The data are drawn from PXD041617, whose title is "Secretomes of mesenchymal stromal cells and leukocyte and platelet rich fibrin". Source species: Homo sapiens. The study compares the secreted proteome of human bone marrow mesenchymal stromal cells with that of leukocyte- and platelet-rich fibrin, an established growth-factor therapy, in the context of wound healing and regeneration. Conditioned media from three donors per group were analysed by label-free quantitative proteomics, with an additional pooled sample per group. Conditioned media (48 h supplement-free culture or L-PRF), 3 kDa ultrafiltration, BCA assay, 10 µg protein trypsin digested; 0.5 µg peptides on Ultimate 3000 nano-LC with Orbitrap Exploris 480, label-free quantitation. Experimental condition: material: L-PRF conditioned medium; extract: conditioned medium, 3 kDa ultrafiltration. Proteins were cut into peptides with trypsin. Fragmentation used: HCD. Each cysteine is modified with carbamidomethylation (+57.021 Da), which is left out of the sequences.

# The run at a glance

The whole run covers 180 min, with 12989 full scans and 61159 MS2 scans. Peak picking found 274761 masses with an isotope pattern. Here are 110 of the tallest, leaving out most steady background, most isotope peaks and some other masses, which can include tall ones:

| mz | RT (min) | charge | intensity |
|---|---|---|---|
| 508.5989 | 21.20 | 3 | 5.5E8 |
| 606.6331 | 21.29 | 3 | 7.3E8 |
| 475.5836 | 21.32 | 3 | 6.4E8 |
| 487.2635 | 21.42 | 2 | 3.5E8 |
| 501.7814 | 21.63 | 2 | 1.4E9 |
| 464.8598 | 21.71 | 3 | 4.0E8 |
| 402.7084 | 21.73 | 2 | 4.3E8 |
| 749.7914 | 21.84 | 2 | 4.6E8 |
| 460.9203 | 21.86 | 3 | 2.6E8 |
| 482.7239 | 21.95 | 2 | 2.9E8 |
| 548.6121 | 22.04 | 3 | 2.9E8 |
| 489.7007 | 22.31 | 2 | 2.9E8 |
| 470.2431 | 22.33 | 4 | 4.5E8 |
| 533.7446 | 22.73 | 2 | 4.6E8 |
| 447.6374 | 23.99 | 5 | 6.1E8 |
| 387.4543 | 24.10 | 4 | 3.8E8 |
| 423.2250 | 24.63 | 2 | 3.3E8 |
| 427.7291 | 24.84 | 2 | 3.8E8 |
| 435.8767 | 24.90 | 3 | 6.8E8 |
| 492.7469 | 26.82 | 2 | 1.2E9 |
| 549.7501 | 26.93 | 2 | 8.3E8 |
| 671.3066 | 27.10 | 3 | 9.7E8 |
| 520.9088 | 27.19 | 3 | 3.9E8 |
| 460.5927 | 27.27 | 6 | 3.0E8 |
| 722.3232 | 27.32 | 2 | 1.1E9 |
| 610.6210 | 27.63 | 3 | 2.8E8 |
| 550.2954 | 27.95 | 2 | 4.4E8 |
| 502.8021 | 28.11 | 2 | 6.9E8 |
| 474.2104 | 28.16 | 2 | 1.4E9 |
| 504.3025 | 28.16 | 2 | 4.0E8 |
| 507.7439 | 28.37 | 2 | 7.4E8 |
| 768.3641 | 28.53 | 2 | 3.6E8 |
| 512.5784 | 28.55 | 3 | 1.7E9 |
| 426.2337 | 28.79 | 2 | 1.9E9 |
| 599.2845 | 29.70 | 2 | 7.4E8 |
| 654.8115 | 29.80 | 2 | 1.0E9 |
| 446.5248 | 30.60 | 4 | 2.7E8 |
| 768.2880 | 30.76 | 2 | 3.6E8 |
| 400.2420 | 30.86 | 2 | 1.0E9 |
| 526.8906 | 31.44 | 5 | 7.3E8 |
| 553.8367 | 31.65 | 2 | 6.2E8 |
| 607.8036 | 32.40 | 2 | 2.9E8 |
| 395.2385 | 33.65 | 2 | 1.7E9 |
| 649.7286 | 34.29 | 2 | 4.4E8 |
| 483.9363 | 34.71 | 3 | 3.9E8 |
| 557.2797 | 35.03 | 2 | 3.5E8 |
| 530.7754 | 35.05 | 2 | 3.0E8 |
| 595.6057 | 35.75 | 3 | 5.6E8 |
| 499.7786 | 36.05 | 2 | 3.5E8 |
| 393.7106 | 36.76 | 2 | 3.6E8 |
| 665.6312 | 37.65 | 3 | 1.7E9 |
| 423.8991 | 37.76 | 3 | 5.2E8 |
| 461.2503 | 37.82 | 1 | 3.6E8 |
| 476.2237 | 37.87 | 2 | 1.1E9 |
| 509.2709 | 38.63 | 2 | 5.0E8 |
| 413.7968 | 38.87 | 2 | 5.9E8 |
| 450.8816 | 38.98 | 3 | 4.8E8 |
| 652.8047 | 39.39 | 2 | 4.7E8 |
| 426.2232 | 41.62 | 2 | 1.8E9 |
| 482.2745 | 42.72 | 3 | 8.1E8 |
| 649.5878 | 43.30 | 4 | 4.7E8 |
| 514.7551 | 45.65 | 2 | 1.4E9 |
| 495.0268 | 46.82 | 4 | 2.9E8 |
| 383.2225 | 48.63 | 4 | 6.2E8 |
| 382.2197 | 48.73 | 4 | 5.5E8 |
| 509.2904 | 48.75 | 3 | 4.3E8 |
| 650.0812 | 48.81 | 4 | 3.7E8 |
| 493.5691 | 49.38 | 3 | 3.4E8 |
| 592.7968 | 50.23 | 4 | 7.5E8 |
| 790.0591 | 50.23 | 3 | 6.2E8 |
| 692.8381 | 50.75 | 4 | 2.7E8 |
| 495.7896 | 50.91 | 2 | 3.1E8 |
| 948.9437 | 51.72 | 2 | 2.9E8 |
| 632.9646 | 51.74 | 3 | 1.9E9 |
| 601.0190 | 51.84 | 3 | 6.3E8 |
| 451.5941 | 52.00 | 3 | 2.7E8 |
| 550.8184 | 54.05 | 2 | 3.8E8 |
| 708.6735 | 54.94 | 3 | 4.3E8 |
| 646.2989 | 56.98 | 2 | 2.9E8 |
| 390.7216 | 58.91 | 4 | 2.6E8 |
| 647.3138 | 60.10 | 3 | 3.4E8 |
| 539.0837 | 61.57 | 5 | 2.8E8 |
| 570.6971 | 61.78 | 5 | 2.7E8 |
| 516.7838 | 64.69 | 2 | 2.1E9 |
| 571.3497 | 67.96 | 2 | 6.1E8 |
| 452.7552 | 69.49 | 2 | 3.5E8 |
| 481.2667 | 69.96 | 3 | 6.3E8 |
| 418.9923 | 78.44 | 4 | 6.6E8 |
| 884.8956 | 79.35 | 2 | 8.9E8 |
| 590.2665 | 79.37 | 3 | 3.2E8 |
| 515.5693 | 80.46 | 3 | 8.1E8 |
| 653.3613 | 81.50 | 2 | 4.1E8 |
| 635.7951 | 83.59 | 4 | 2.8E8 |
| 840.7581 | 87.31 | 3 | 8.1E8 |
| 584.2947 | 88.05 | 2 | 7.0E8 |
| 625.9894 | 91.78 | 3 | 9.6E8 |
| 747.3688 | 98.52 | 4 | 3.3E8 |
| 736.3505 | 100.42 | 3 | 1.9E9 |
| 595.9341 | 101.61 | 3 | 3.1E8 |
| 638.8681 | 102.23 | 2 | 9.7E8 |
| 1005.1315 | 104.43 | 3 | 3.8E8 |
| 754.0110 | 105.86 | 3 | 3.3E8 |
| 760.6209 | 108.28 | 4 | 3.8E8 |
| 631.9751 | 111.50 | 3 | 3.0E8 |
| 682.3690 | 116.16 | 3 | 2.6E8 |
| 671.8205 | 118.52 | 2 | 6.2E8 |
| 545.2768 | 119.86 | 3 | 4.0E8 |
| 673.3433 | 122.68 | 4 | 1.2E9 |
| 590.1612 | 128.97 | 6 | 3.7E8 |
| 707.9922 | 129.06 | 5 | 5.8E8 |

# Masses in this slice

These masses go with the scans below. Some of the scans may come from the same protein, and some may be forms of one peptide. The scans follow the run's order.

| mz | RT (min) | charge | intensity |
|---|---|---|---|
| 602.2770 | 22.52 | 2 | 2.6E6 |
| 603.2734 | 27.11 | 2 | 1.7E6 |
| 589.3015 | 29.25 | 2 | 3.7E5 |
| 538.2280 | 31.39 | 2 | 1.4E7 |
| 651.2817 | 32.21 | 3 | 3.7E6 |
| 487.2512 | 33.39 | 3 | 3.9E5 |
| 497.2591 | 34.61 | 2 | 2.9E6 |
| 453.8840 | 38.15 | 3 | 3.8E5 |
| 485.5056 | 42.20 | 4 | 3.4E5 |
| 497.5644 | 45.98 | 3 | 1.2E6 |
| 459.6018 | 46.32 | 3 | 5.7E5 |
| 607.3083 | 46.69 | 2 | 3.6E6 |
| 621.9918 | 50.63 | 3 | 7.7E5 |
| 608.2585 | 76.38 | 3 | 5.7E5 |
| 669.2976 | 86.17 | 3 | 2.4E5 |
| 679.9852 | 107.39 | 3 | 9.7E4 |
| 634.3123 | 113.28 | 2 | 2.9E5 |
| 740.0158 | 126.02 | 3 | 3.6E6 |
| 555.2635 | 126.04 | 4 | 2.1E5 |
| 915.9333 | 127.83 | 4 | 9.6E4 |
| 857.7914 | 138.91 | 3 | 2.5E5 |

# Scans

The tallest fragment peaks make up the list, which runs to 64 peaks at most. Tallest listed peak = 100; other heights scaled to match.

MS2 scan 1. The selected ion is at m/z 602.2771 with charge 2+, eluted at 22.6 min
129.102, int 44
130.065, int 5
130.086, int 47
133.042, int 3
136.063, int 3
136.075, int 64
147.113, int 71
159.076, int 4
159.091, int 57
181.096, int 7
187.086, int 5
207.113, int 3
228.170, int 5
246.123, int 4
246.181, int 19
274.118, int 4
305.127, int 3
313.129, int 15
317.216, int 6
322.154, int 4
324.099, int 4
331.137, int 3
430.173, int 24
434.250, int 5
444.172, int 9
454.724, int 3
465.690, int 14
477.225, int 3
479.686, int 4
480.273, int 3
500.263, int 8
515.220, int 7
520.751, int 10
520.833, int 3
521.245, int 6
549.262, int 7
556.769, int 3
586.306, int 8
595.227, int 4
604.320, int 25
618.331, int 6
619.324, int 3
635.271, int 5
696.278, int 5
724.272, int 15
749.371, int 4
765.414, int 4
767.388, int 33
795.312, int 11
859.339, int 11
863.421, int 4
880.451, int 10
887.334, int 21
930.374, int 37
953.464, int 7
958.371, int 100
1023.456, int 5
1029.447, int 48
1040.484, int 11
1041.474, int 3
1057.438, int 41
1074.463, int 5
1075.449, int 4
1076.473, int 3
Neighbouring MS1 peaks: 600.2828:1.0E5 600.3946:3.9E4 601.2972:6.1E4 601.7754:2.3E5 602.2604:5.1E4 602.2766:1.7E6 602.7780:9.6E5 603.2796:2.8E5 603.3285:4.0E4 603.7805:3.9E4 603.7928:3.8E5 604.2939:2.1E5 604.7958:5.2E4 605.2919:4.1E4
Identified fragments:
129.102 → y1-H2O
130.086 → y1-NH3
133.042 → Imm-C(cam)
136.075 → Imm-Y
147.113 → y1
228.170 → y2-H2O
246.181 → y2
317.216 → y3
324.099 → b2
444.172 → b6^2
479.686 → b7^2
480.273 → y4
520.751 → y8^2
595.227 → b4
696.278 → a5
724.272 → b5
765.414 → y6
859.339 → a6
863.421 → y7-NH3
880.451 → y7
887.334 → b6
930.374 → a7
958.371 → b7
1023.456 → y8-NH3
1029.447 → a8
1040.484 → y8
1057.438 → b8
First choice: YCDREYAVK - very high
Source protein: Extracellular matrix protein 1 (ECM1, Q16610)

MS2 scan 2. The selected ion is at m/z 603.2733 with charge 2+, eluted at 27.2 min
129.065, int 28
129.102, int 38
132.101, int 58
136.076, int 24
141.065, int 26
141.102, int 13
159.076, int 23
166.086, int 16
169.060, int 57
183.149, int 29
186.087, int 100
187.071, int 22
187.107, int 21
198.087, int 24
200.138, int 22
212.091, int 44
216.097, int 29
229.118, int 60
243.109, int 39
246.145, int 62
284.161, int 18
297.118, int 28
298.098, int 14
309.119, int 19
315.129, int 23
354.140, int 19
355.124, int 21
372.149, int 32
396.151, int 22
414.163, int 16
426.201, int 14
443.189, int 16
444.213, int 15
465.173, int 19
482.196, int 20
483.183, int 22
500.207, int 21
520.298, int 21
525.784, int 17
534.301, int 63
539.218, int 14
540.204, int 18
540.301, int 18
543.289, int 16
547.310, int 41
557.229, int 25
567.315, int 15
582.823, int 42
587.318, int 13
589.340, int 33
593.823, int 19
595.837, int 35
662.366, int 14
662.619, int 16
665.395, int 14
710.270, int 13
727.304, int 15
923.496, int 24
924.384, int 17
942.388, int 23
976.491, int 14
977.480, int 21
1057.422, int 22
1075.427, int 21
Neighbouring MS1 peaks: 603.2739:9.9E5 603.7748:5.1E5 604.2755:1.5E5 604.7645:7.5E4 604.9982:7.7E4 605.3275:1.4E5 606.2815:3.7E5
Identified fragments:
132.101 → y1
169.060 → b2-NH3
186.087 → b2
198.087 → internal-TGG-H2O
216.097 → internal-TGG
229.118 → y2-NH3
243.109 → b3
246.145 → y2
297.118 → internal-QGE-H2O
315.129 → internal-QGE
354.140 → b4-H2O
355.124 → b4-NH3
372.149 → b4
443.189 → internal-QGEQ
444.213 → y5-NH3
482.196 → b5-H2O
483.183 → b5-NH3
500.207 → b5
539.218 → b6-H2O
540.204 → b6-NH3
557.229 → b6
727.304 → b8-H2O
942.388 → b11-H2O
1057.422 → b12-NH3
First choice: GQGEQGSTGGTNI - very high
Source protein: Extracellular matrix protein 1 (ECM1, Q16610)

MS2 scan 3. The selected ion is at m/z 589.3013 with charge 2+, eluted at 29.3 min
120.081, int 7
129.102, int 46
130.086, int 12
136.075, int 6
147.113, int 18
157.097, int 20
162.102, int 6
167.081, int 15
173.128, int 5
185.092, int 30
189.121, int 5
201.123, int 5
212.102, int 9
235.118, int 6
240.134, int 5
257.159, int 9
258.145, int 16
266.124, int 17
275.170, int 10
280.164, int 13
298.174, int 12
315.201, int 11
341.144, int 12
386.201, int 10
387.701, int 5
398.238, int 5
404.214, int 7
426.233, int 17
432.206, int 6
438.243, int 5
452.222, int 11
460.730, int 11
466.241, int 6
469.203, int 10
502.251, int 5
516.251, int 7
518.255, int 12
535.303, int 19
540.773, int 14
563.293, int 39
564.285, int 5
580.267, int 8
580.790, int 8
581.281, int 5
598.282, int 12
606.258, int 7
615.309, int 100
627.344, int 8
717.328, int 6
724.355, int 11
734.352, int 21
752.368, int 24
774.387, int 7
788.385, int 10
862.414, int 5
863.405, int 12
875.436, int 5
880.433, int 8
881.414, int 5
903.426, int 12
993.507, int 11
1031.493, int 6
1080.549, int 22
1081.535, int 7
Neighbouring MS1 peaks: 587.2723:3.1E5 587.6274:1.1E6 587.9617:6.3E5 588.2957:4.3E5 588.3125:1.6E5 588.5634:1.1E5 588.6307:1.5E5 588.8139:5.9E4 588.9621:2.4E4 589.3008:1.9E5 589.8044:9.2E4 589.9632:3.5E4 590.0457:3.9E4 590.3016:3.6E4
Identified fragments:
129.102 → y1-H2O
130.086 → y1-NH3
147.113 → y1
157.097 → a2
167.081 → b2-H2O
173.128 → internal-SL-CO
185.092 → b2
201.123 → internal-SL
212.102 → internal-PN
235.118 → internal-HP
257.159 → y2-H2O
258.145 → y2-NH3
266.124 → internal-QH
275.170 → y2
280.164 → b3-H2O
298.174 → b3
341.144 → internal-PNE
386.201 → y3-H2O
387.701 → b7^2
398.238 → a4
404.214 → y3
426.233 → b4
432.206 → y7-NH3^2
452.222 → b8^2
466.241 → internal-SLQH
469.203 → internal-PNEQ
516.251 → b9^2
518.255 → y4
540.773 → y9^2
563.293 → b5
580.790 → precursor-NH3^2
598.282 → y5-NH3
615.309 → y5
734.352 → y6-H2O
752.368 → y6
774.387 → b7
862.414 → y7-H2O
863.405 → y7-NH3
875.436 → a8
880.433 → y7
903.426 → b8
993.507 → y8
1031.493 → b9
1080.549 → y9
First choice: PSLQHPNEQK - very high
Source protein: Extracellular matrix protein 1 (ECM1, Q16610)

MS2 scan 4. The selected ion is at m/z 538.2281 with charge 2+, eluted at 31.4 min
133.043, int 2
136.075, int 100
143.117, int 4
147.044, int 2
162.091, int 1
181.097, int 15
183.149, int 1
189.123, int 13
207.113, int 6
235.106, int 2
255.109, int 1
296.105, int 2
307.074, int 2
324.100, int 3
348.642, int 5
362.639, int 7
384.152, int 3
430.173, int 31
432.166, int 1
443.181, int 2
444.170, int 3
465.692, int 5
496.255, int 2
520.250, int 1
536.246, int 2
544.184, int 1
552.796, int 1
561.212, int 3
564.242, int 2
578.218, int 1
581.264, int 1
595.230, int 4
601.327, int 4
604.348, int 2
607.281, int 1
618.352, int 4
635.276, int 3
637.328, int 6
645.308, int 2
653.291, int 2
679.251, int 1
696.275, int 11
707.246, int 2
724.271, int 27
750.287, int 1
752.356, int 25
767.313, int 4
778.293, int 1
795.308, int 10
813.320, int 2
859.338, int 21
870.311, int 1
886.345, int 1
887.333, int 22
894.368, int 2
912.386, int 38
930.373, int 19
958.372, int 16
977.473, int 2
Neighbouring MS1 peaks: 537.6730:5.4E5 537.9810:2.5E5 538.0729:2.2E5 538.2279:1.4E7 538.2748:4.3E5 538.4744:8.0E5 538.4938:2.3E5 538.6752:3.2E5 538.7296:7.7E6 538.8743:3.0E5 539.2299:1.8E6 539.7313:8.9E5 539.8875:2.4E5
Against scan 1, this peptide measures about 128.10 Da lighter. Recurring here: that scan's b2, b4, b5, b6, b6^2 and b7. Shifted by that mass: that scan's y3 to 189.123 (y2 here), y6 to 637.328 (y5 here), y7 to 752.356 (y6 here), y8 to 912.386 (y7 here).
Identified fragments:
133.043 → Imm-C(cam)
136.075 → Imm-Y
189.123 → y2
207.113 → internal-YA-CO
235.106 → internal-YA
296.105 → a2
324.100 → b2
362.639 → b5^2
432.166 → internal-CDR
444.170 → b6^2
520.250 → internal-REYA
561.212 → internal-CDRE
564.242 → internal-DREY
595.230 → b4
637.328 → y5
696.275 → a5
707.246 → b5-NH3
724.271 → b5
752.356 → y6
859.338 → a6
870.311 → b6-NH3
887.333 → b6
894.368 → y7-H2O
912.386 → y7
930.373 → a7
958.372 → b7
First choice: YCDREYAV - very high
Source protein: Extracellular matrix protein 1 (ECM1, Q16610)

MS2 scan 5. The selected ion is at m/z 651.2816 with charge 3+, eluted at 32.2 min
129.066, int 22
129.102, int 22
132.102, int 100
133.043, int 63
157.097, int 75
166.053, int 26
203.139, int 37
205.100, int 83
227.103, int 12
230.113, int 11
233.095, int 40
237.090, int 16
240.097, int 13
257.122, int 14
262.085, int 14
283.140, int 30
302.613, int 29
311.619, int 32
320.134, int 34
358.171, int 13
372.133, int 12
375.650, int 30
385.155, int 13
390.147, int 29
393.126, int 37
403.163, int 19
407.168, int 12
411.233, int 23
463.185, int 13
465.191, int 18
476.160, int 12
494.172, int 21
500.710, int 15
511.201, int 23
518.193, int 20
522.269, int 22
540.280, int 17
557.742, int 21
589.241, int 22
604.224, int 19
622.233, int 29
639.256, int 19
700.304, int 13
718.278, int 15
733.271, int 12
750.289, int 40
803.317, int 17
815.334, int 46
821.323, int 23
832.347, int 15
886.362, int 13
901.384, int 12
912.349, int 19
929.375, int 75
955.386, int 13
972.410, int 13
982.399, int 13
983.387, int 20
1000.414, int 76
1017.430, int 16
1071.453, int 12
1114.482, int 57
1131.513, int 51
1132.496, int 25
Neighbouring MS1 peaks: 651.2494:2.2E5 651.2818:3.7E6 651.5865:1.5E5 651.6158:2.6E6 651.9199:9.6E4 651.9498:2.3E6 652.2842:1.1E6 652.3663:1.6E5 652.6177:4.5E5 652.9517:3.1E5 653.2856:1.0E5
Identified fragments: -
First choice: unassigned

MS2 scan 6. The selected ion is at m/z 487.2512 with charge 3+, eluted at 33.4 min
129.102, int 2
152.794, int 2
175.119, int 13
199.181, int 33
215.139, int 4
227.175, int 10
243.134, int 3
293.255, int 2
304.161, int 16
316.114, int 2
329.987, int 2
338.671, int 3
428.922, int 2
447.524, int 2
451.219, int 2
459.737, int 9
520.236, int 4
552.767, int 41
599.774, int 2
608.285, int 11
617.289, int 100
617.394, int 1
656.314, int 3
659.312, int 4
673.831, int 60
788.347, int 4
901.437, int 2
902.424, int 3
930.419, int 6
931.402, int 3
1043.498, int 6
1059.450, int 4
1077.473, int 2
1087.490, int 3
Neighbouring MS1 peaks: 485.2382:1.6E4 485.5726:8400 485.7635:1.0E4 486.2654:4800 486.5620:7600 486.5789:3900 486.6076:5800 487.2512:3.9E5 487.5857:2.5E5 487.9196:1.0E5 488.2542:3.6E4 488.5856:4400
Identified fragments:
175.119 → y1
199.181 → a2
215.139 → internal-LE-CO
227.175 → b2
243.134 → internal-LE
304.161 → y2
316.114 → internal-EGE
338.671 → y5^2
451.219 → y7-NH3^2
459.737 → y7^2
520.236 → y4
552.767 → y9^2
608.285 → y10-H2O^2
617.289 → y10^2
659.312 → y5-NH3
673.831 → y11^2
788.347 → y6-NH3
901.437 → y7-NH3
First choice: ILEGELERSEER - very high
Source protein: Tropomyosin beta chain (TPM2, P07951)

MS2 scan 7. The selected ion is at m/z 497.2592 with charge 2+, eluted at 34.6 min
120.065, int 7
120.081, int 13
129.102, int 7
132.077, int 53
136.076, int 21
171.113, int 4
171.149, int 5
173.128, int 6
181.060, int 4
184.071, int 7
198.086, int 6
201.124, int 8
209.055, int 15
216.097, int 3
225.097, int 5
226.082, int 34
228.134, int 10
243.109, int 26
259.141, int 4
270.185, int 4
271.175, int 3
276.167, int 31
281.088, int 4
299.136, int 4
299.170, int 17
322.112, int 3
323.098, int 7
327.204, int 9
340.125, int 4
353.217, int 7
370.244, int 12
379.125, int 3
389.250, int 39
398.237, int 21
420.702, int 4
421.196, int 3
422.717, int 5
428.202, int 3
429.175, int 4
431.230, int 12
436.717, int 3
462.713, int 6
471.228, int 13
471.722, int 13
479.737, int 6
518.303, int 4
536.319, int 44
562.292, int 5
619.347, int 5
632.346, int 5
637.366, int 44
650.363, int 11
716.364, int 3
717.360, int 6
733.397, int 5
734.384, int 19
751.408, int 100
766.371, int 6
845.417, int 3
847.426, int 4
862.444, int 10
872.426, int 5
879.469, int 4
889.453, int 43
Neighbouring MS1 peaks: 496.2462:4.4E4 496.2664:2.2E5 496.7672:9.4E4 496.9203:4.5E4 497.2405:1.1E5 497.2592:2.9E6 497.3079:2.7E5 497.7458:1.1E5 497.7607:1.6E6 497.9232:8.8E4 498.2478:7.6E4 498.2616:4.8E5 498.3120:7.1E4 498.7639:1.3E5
Identified fragments:
120.065 → y1
120.081 → Imm-F
198.086 → internal-NT-H2O
216.097 → internal-NT
225.097 → b2-H2O
226.082 → b2-NH3
243.109 → b2
259.141 → y2-NH3
276.167 → y2
340.125 → b3-NH3
389.250 → y3
431.230 → y7-H2O^2
518.303 → y4-H2O
536.319 → y4
637.366 → y5
733.397 → y6-H2O
734.384 → y6-NH3
751.408 → y6
862.444 → y7-NH3
879.469 → y7
First choice: NQNTFLRT - very high
Source protein: Eosinophil cationic protein (RNASE3, P12724)

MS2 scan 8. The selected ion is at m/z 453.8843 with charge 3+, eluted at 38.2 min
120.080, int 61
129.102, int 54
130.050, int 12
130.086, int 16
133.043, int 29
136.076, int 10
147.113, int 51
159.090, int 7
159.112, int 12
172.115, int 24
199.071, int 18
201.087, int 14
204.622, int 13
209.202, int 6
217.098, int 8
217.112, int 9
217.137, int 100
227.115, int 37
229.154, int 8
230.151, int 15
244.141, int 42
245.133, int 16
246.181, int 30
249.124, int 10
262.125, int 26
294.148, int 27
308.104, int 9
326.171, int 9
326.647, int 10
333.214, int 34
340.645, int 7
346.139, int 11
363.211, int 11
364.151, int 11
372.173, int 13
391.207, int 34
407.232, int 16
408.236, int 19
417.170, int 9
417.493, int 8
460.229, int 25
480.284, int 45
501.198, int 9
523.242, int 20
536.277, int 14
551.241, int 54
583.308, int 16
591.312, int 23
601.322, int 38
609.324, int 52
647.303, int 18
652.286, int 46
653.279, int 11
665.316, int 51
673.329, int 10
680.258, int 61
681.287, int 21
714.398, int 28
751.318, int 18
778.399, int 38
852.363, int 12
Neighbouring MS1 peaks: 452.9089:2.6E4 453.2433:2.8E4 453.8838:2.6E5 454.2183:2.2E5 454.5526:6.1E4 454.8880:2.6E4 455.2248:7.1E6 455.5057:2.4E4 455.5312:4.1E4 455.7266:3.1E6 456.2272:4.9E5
Identified fragments:
120.080 → Imm-F
129.102 → y1-H2O
130.086 → y1-NH3
133.043 → Imm-C(cam)
147.113 → y1
227.115 → b2-NH3
229.154 → y2-NH3
244.141 → b2
246.181 → y2
333.214 → y3
340.645 → b5^2
346.139 → internal-EFS-H2O
363.211 → a3
364.151 → internal-EFS
391.207 → b3
480.284 → y4
523.242 → a4
551.241 → b4
591.312 → y5-H2O
609.324 → y5
751.318 → b6
First choice: SRFCEAEFSVK - very high
Source protein: Extracellular matrix protein 1 (ECM1, Q16610)

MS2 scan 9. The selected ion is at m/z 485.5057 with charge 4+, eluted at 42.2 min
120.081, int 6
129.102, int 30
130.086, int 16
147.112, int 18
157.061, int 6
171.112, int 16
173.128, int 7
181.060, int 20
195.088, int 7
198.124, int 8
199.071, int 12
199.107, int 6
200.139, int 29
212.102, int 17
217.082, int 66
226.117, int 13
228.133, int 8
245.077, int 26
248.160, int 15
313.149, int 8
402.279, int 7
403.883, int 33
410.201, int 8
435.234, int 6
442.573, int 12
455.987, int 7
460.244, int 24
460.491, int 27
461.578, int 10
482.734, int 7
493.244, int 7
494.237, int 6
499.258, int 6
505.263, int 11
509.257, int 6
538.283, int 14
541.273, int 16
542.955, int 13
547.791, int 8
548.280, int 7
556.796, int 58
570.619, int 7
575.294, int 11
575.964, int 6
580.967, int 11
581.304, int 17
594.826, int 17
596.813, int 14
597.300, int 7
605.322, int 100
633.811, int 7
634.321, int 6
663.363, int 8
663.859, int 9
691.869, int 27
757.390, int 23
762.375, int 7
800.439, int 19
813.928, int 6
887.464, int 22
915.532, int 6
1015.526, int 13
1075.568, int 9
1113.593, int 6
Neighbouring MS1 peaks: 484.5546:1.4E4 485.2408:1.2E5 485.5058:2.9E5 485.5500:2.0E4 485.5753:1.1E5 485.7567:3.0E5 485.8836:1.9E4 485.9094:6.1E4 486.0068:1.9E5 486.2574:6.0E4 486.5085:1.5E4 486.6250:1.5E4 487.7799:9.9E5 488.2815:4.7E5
Identified fragments:
129.102 → y1-H2O
130.086 → y1-NH3
147.112 → y1
171.112 → a2
199.107 → b2
248.160 → y2
313.149 → b3
442.573 → y11^3
460.244 → y16^4
460.491 → y16^4+i
461.578 → y12^3
505.263 → y13^3
538.283 → y9^2
542.955 → y14^3
580.967 → y15^3
581.304 → y15^3+i
594.826 → y10^2
663.363 → y11^2
663.859 → y11^2+i
691.869 → y12^2
757.390 → y13^2
813.928 → y14^2
915.532 → y8
1075.568 → y9
First choice: TPNLMGHLCGNQRVLTK - very high
Source protein: Extracellular matrix protein 1 (ECM1, Q16610)

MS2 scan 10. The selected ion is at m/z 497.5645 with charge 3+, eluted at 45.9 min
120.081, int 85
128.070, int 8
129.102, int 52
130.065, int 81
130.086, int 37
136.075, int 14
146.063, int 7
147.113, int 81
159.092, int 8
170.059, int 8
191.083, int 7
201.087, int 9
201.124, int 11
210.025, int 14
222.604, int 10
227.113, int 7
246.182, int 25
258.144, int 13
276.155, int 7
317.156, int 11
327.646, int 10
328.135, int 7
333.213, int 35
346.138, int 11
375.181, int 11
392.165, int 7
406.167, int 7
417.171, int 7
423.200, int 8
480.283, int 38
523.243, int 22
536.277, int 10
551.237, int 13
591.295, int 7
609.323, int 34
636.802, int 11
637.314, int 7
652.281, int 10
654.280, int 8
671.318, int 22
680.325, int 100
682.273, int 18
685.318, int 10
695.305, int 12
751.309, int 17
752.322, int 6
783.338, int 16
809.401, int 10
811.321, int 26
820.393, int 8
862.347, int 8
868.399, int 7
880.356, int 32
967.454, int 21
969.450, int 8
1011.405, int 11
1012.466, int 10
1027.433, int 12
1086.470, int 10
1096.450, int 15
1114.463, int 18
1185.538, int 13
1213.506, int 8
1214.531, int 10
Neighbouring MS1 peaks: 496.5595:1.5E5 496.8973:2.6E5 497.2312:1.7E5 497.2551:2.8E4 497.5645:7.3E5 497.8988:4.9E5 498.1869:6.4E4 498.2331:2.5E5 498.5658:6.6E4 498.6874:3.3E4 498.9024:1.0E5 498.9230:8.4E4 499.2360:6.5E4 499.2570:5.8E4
Compared with scan 8, the neutral mass is about 131.04 Da heavier. Shared peaks include scan 8's y1, y2, y3, y4 and y5. Shifted by that mass, divided by the ion's charge: that scan's b2 to 375.181 (b3 here), b4 to 682.273 (b5 here), b5^2 to 406.167 (b6^2 here).
Identified fragments:
120.081 → Imm-F
129.102 → y1-H2O
130.086 → y1-NH3
147.113 → y1
191.083 → a2
201.087 → internal-EA
246.182 → y2
333.213 → y3
375.181 → b3
406.167 → b6^2
480.283 → y4
551.237 → internal-SRFC
609.323 → y5
636.802 → y10^2
654.280 → a5
671.318 → y11-H2O^2
680.325 → y11^2
682.273 → b5
809.401 → y7
811.321 → b6
969.450 → y8
1011.405 → b8
First choice: MSRFCEAEFSVK - very high
Source protein: Extracellular matrix protein 1 (ECM1, Q16610)

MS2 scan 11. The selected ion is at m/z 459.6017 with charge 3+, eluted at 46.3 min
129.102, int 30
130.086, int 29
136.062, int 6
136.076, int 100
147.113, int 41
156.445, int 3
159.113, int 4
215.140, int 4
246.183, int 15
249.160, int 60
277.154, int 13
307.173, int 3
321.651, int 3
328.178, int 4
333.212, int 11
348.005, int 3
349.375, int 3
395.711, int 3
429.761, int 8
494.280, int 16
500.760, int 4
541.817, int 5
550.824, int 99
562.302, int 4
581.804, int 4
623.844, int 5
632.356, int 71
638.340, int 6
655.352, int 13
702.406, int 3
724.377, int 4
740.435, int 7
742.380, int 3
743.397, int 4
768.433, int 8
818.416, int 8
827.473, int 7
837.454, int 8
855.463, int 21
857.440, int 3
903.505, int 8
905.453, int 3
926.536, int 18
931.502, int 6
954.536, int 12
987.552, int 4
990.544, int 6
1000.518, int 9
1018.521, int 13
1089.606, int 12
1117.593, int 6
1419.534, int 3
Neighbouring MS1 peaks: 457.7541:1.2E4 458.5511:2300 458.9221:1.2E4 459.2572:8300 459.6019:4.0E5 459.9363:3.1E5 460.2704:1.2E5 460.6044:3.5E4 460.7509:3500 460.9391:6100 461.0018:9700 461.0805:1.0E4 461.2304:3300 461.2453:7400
Identified fragments:
129.102 → y1-H2O
130.086 → y1-NH3
136.076 → Imm-Y
147.113 → y1
215.140 → y4-NH3^2
246.183 → y2
249.160 → a2
277.154 → b2
333.212 → y3
429.761 → y8^2
494.280 → y9^2
541.817 → y10-H2O^2
550.824 → y10^2
562.302 → internal-YLER
623.844 → y11-NH3^2
632.356 → y11^2
702.406 → y7
903.505 → a8
931.502 → b8
987.552 → y9
First choice: LYLERAGQLSVK - very high
Source protein: Complement component C8 gamma chain (C8G, P07360)

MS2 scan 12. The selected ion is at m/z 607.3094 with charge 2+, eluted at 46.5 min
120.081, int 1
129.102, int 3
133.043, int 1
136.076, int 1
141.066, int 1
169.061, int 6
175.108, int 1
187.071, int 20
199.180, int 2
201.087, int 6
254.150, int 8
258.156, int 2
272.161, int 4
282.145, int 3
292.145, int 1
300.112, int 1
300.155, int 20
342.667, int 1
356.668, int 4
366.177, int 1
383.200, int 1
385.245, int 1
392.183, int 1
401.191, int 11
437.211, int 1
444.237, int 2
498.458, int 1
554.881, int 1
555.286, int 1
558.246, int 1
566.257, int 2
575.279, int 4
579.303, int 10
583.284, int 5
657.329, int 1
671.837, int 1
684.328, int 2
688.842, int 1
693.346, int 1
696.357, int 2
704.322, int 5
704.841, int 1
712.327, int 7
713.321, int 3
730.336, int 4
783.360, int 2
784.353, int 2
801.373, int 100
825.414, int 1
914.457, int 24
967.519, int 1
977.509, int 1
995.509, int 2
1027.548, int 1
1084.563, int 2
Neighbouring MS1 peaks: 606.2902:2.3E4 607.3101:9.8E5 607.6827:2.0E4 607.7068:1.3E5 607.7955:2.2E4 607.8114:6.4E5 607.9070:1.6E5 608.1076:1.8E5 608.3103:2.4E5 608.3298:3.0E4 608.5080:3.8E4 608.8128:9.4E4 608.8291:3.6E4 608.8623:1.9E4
Identified fragments:
169.061 → b2-H2O
187.071 → b2
201.087 → y2-H2O
272.161 → a3
282.145 → b3-H2O
300.155 → b3
392.183 → y7-H2O^2
401.191 → y7^2
558.246 → y5-NH3
575.279 → y5
583.284 → internal-PERAE
704.322 → y6
712.327 → internal-PERAEE
783.360 → y7-H2O
784.353 → y7-NH3
801.373 → y7
914.457 → y8
967.519 → a9
977.509 → b9-H2O
995.509 → b9
1027.548 → y9
1084.563 → y10
First choice: EGILPERAEEA - very high
Source protein: Alpha-endosulfine (ENSA, O43768)

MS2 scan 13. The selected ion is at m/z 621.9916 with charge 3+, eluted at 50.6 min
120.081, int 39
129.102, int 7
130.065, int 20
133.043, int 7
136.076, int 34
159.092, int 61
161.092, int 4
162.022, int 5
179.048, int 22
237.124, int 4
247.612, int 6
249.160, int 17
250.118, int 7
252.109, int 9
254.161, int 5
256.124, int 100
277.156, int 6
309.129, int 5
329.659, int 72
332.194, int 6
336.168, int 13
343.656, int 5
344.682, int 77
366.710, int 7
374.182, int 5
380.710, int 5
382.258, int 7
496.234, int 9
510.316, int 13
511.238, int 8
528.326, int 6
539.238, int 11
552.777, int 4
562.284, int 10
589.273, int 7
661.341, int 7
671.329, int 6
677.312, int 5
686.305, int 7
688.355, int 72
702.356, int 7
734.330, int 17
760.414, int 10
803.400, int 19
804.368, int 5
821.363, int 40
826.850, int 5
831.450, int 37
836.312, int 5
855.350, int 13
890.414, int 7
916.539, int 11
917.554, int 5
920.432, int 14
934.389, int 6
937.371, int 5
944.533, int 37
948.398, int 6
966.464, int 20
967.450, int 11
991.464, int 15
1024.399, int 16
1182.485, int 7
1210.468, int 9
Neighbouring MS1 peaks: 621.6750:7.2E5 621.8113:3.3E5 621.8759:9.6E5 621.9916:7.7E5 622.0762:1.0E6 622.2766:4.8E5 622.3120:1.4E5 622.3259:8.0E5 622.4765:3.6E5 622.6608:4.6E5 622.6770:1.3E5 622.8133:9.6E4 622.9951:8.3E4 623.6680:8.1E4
Identified fragments:
129.102 → y1-H2O
136.076 → Imm-Y
250.118 → a2
332.194 → y3
380.710 → b6^2
552.777 → y11^2
562.284 → y5
661.341 → b5
677.312 → y6
734.330 → y7
760.414 → b6
821.363 → y8
831.450 → b7
916.539 → a8
920.432 → y9
944.533 → b8
First choice: NYLRNVALVSGDTENAK - very high
Source protein: Extracellular matrix protein 1 (ECM1, Q16610)

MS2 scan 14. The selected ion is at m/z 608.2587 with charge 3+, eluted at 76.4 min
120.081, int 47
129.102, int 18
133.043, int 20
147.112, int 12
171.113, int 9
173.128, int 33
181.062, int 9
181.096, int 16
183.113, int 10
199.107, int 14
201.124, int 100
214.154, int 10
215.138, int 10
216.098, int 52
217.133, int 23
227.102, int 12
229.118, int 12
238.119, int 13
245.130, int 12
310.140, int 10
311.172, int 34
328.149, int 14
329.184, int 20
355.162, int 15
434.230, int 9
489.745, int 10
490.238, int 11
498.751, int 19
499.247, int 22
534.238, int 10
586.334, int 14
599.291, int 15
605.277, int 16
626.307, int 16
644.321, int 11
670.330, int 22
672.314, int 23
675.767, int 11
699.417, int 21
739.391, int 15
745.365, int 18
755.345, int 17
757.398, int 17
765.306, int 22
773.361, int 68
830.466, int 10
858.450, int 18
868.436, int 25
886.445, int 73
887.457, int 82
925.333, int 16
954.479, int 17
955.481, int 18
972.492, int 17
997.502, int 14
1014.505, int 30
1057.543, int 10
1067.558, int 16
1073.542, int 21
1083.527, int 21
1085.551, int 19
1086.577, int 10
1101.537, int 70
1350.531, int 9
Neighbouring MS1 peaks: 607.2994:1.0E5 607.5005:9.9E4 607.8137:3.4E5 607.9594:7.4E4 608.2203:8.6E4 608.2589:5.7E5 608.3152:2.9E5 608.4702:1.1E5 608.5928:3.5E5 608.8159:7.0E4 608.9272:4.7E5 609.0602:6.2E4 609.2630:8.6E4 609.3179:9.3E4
Identified fragments:
120.081 → Imm-F
129.102 → y1-H2O
133.043 → Imm-C(cam)
147.112 → y1
201.124 → a2
229.118 → b2
534.238 → y4
605.277 → y5
675.767 → y11^2
765.306 → y6
925.333 → y7
1350.531 → y11
First choice: DLPFPEQACCAEEEK - high
Source protein: Extracellular matrix protein 1 (ECM1, Q16610)

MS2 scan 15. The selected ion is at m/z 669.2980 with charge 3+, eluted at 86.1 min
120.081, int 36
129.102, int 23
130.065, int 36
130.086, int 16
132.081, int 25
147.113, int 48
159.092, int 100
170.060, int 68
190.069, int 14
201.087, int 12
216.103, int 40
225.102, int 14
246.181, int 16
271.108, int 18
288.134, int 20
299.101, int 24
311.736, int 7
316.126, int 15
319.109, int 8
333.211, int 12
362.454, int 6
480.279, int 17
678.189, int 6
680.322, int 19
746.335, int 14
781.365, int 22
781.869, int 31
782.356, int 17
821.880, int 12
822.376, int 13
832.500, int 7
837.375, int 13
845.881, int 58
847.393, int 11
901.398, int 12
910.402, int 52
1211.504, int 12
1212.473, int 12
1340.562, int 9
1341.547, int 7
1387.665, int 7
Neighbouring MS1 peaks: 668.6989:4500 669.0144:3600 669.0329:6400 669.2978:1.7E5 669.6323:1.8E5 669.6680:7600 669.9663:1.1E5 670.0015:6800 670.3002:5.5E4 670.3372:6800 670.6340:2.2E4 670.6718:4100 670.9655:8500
Against scan 10, the neutral mass is about 515.20 Da heavier. Recurring here: scan 10's y1, y2, y3, y4 and y11^2.
Identified fragments:
120.081 → Imm-F
129.102 → y1-H2O
130.086 → y1-NH3
147.113 → y1
159.092 → Imm-W
201.087 → internal-EA
246.181 → y2
288.134 → a2
316.126 → b2
333.211 → y3
480.279 → y4
680.322 → y11^2
781.365 → y13^2
781.869 → y13^2+i
837.375 → y14-NH3^2
845.881 → y14^2
901.398 → y15-H2O^2
910.402 → y15^2
First choice: WEEAMSRFCEAEFSVK - very high
Source protein: Extracellular matrix protein 1 (ECM1, Q16610)

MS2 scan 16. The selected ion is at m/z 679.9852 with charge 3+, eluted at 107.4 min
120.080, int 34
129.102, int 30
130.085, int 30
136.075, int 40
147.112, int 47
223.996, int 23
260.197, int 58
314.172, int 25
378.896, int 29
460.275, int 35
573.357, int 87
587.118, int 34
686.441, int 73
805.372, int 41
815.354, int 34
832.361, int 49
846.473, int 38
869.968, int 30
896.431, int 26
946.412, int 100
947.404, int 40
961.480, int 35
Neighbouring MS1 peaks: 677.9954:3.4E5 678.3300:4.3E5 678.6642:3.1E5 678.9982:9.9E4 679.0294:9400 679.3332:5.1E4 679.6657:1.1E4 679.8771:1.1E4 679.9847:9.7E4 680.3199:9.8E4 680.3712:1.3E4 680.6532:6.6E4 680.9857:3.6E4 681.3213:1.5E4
Identified fragments:
129.102 → y1-H2O
130.085 → y1-NH3
147.112 → y1
260.197 → y2
314.172 → internal-IAE
460.275 → y4
573.357 → y5
686.441 → y6
832.361 → b7
846.473 → y7
896.431 → y15^2
946.412 → b8
First choice: MDNSRDLNMDCIIAEIK - very high
Source protein: Keratin, type II cuticular Hb5 (KRT85, P78386) (or a close relative), a common contaminant

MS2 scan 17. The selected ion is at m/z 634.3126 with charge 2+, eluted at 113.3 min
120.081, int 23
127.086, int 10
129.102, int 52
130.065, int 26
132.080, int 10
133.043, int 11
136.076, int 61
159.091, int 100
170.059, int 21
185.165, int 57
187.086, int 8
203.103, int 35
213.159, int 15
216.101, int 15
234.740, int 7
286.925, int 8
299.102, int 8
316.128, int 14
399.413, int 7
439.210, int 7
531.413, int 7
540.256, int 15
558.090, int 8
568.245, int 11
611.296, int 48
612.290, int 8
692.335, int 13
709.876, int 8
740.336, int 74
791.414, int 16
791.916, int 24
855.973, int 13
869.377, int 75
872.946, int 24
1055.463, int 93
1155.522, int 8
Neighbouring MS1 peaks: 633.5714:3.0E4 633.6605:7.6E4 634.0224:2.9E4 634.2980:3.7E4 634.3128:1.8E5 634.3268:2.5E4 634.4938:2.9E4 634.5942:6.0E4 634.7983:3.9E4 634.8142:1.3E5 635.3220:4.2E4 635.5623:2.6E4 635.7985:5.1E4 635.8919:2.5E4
Identified fragments:
120.081 → Imm-F
159.091 → Imm-W
185.165 → a2
213.159 → b2
316.128 → internal-WE
540.256 → y4
611.296 → y5
740.336 → y6
869.377 → y7
1055.463 → y8
First choice: LVWEEAMSRF - very high
Source protein: Extracellular matrix protein 1 (ECM1, Q16610)

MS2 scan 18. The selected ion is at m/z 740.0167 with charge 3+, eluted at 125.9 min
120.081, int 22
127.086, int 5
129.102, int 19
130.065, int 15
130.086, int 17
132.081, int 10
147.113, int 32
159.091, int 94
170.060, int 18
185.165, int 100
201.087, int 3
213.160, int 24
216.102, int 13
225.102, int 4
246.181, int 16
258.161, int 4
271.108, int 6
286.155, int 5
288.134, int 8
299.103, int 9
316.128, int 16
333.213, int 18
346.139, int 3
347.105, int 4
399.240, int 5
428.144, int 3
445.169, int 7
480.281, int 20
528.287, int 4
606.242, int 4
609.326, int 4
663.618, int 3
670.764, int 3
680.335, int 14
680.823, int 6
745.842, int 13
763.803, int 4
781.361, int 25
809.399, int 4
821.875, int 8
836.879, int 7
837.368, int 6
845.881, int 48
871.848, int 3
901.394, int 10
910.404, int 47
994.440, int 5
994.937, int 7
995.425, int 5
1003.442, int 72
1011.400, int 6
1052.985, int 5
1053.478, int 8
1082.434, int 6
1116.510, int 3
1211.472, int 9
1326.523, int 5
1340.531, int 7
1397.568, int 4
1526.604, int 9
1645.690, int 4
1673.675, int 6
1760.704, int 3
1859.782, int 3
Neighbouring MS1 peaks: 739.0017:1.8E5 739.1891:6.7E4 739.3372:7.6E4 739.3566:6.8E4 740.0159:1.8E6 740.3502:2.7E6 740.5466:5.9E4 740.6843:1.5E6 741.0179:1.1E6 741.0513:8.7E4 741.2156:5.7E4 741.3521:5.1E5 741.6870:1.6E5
Compared with scan 15, this peptide measures about 212.16 Da heavier. Recurring here: that scan's y1, y2, y3, y4, y13^2, y14^2 and y15^2. Shifted by that mass: that scan's b2 to 528.287 (b4 here).
Identified fragments:
120.081 → Imm-F
129.102 → y1-H2O
130.086 → y1-NH3
147.113 → y1
159.091 → Imm-W
185.165 → a2
201.087 → internal-EA
213.160 → b2
246.181 → y2
258.161 → internal-VW-CO
286.155 → internal-VW
288.134 → internal-WE-CO
316.128 → internal-WE
333.213 → y3
399.240 → b3
445.169 → internal-WEE
480.281 → y4
528.287 → b4
609.326 → y5
745.842 → y12^2
781.361 → y13^2
809.399 → y7
836.879 → y14-H2O^2
837.368 → y14-NH3^2
845.881 → y14^2
901.394 → y15-H2O^2
910.404 → y15^2
994.440 → y16-H2O^2
994.937 → y16-NH3^2
1003.442 → y16^2
1052.985 → y17^2
1053.478 → y17^2+i
1116.510 → y9
First choice: LVWEEAMSRFCEAEFSVK - very high
Source protein: Extracellular matrix protein 1 (ECM1, Q16610)

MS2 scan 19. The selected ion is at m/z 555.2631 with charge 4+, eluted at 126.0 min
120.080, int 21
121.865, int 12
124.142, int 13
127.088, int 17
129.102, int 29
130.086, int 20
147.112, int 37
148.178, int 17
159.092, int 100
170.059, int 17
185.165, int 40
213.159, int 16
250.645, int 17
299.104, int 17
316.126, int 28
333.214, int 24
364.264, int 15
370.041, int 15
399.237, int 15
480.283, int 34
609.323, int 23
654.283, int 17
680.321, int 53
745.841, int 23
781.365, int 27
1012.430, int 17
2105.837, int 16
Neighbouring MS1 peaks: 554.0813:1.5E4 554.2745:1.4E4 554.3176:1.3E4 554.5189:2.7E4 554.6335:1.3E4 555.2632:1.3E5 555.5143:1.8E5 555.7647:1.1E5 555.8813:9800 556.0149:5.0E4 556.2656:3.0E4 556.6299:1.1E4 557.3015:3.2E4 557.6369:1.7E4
Same neutral mass as scan 18, in a different charge state and at about the same time. Recurring here: that scan's b2, b3, y1, y3, y4, y5, y12^2 and y13^2.
Identified fragments:
120.080 → Imm-F
129.102 → y1-H2O
130.086 → y1-NH3
147.112 → y1
159.092 → Imm-W
185.165 → a2
213.159 → b2
316.126 → internal-WE
333.214 → y3
399.237 → b3
480.283 → y4
609.323 → y5
680.321 → y11^2
745.841 → y12^2
781.365 → y13^2
First choice: LVWEEAMSRFCEAEFSVK - very high
Source protein: Extracellular matrix protein 1 (ECM1, Q16610)

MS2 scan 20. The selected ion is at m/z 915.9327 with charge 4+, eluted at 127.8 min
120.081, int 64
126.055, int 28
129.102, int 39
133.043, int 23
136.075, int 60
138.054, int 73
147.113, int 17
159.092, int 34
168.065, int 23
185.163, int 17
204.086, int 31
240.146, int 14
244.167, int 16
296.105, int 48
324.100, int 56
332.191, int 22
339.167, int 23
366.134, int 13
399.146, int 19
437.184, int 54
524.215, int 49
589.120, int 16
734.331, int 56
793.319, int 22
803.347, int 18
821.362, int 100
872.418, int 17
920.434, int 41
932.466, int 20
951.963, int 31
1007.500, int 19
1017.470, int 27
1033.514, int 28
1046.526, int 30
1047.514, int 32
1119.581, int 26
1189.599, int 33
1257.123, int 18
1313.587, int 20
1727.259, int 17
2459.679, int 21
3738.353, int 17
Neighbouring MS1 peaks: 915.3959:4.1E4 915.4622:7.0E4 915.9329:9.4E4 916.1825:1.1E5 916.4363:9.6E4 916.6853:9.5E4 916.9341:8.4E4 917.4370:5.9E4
Against scan 13, this peptide measures about 1796.75 Da heavier. Recurring here: that scan's y3, y7, y8 and y9.
Identified fragments:
120.081 → Imm-F
129.102 → y1-H2O
133.043 → a1
136.075 → Imm-Y
147.113 → y1
296.105 → a2
324.100 → b2
332.191 → y3
437.184 → b3
524.215 → b4
734.331 → y7
793.319 → b7
803.347 → y8-H2O
821.362 → y8
920.434 → y9
1033.514 → y10
1119.581 → y20^2
First choice: CYLSPGDEQVNCFNINYLRNVALVSGDTENAK - high
Source protein: Extracellular matrix protein 1 (ECM1, Q16610)

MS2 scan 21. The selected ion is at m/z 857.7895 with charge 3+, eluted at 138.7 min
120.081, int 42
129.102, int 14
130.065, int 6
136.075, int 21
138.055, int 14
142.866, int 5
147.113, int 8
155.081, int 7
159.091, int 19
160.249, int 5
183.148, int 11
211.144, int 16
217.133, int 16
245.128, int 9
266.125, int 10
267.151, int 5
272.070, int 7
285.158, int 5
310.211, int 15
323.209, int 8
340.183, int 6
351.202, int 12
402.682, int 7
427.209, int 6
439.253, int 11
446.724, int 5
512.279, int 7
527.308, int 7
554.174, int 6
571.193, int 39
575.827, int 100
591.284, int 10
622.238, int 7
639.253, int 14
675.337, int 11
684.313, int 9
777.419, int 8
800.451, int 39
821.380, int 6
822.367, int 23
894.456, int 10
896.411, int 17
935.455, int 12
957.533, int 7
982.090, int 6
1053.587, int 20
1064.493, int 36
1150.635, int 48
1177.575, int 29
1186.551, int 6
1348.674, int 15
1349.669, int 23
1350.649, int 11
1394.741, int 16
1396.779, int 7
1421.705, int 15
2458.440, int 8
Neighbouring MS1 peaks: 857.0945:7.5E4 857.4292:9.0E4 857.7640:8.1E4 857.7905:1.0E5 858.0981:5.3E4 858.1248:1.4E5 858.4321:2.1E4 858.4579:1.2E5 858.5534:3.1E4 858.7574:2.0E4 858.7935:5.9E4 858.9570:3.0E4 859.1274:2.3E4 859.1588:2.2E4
Identified fragments:
120.081 → Imm-F
129.102 → y1-H2O
147.113 → y1
155.081 → internal-PG
183.148 → internal-LP-CO
211.144 → internal-LP
217.133 → internal-PF-CO
245.128 → internal-PF
266.125 → b2
340.183 → internal-ELP
351.202 → internal-PPGV
402.682 → b8-H2O^2
527.308 → y10^2
575.827 → y11^2
591.284 → b5
800.451 → y7
822.367 → b8
935.455 → b9
1053.587 → y10
1064.493 → b10
1150.635 → y11
1177.575 → b11
1394.741 → y13
1421.705 → b13
First choice: HQPDISSGLELPFPPGVPTLDNIK - high
Source protein: Extracellular matrix protein 1 (ECM1, Q16610)

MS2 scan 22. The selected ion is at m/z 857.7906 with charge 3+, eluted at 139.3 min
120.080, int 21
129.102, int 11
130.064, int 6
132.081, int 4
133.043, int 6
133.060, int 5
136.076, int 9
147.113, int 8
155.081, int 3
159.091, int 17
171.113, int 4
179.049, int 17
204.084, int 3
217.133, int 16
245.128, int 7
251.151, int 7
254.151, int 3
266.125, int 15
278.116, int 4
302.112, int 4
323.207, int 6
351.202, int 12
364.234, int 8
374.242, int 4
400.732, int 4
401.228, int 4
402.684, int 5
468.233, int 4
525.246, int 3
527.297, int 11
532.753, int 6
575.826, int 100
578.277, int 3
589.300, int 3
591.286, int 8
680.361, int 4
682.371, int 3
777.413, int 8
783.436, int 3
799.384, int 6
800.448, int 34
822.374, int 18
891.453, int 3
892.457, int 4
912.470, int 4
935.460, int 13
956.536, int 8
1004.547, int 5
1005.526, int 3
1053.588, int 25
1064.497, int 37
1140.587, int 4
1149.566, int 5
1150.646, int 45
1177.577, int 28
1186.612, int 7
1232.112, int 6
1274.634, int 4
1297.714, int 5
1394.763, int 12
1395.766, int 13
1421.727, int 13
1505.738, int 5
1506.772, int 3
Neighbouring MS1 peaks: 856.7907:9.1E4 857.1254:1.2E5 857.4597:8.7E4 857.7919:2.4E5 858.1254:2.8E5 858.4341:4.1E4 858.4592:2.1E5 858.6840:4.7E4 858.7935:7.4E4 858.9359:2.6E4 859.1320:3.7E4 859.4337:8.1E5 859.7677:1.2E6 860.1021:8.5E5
The same precursor as scan 21. Recurring here: that scan's b13, y1, y7, y10, y10^2, y11, y11^2 and y13.
Identified fragments:
120.080 → Imm-F
129.102 → y1-H2O
147.113 → y1
155.081 → internal-PG
171.113 → internal-GL
217.133 → internal-PF-CO
245.128 → internal-PF
254.151 → internal-PGV
266.125 → b2
351.202 → internal-PPGV
374.242 → y3
400.732 → y7^2
402.684 → b8-H2O^2
468.233 → b9^2
527.297 → y10^2
532.753 → b10^2
575.826 → y11^2
589.300 → b11^2
591.286 → b5
783.436 → y7-NH3
800.448 → y7
822.374 → b8
935.460 → b9
956.536 → y9
1053.588 → y10
1064.497 → b10
1150.646 → y11
1177.577 → b11
1274.634 → b12
1297.714 → y12
1394.763 → y13
1395.766 → y13+i
1421.727 → b13
First choice: HQPDISSGLELPFPPGVPTLDNIK - very high
Source protein: Extracellular matrix protein 1 (ECM1, Q16610)

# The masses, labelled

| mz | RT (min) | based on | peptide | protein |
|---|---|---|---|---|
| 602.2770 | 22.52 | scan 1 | YCDREYAVK | ECM1 |
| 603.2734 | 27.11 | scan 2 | GQGEQGSTGGTNI | ECM1 |
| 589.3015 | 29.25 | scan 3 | PSLQHPNEQK | ECM1 |
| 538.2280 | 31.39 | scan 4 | YCDREYAV | ECM1 |
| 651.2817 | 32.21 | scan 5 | no label | - |
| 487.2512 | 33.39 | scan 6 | ILEGELERSEER | TPM2 |
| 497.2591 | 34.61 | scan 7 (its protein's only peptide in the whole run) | NQNTFLRT | RNASE3 (rests on one peptide) |
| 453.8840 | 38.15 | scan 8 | SRFCEAEFSVK | ECM1 |
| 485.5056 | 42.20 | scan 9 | TPNLMGHLCGNQRVLTK | ECM1 |
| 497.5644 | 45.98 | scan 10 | MSRFCEAEFSVK | ECM1 |
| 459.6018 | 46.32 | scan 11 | LYLERAGQLSVK | C8G |
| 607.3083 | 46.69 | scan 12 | EGILPERAEEA | ENSA |
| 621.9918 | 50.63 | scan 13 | NYLRNVALVSGDTENAK | ECM1 |
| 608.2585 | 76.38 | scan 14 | DLPFPEQACCAEEEK | ECM1 |
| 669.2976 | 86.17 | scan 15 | WEEAMSRFCEAEFSVK | ECM1 |
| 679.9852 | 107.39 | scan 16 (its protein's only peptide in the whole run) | MDNSRDLNMDCIIAEIK | KRT85 (or a close relative), a contaminant (rests on one peptide) |
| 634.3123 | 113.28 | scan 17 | LVWEEAMSRF | ECM1 |
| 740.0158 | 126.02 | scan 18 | LVWEEAMSRFCEAEFSVK | ECM1 |
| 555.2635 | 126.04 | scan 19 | LVWEEAMSRFCEAEFSVK | ECM1 |
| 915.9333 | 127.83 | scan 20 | CYLSPGDEQVNCFNINYLRNVALVSGDTENAK | ECM1 |
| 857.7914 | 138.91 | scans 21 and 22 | HQPDISSGLELPFPPGVPTLDNIK | ECM1 |

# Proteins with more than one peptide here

- Scans 1, 2, 3, 4, 8, 9, 10, 13, 14, 15, 17, 18, 19, 20, 21 and 22: 14 peptides of Extracellular matrix protein 1 (ECM1, Q16610). These scans cover residues 118-127, 235-252, 287-310, 369-377, 418-434, 451-465 and 487-531 of its 540 residues.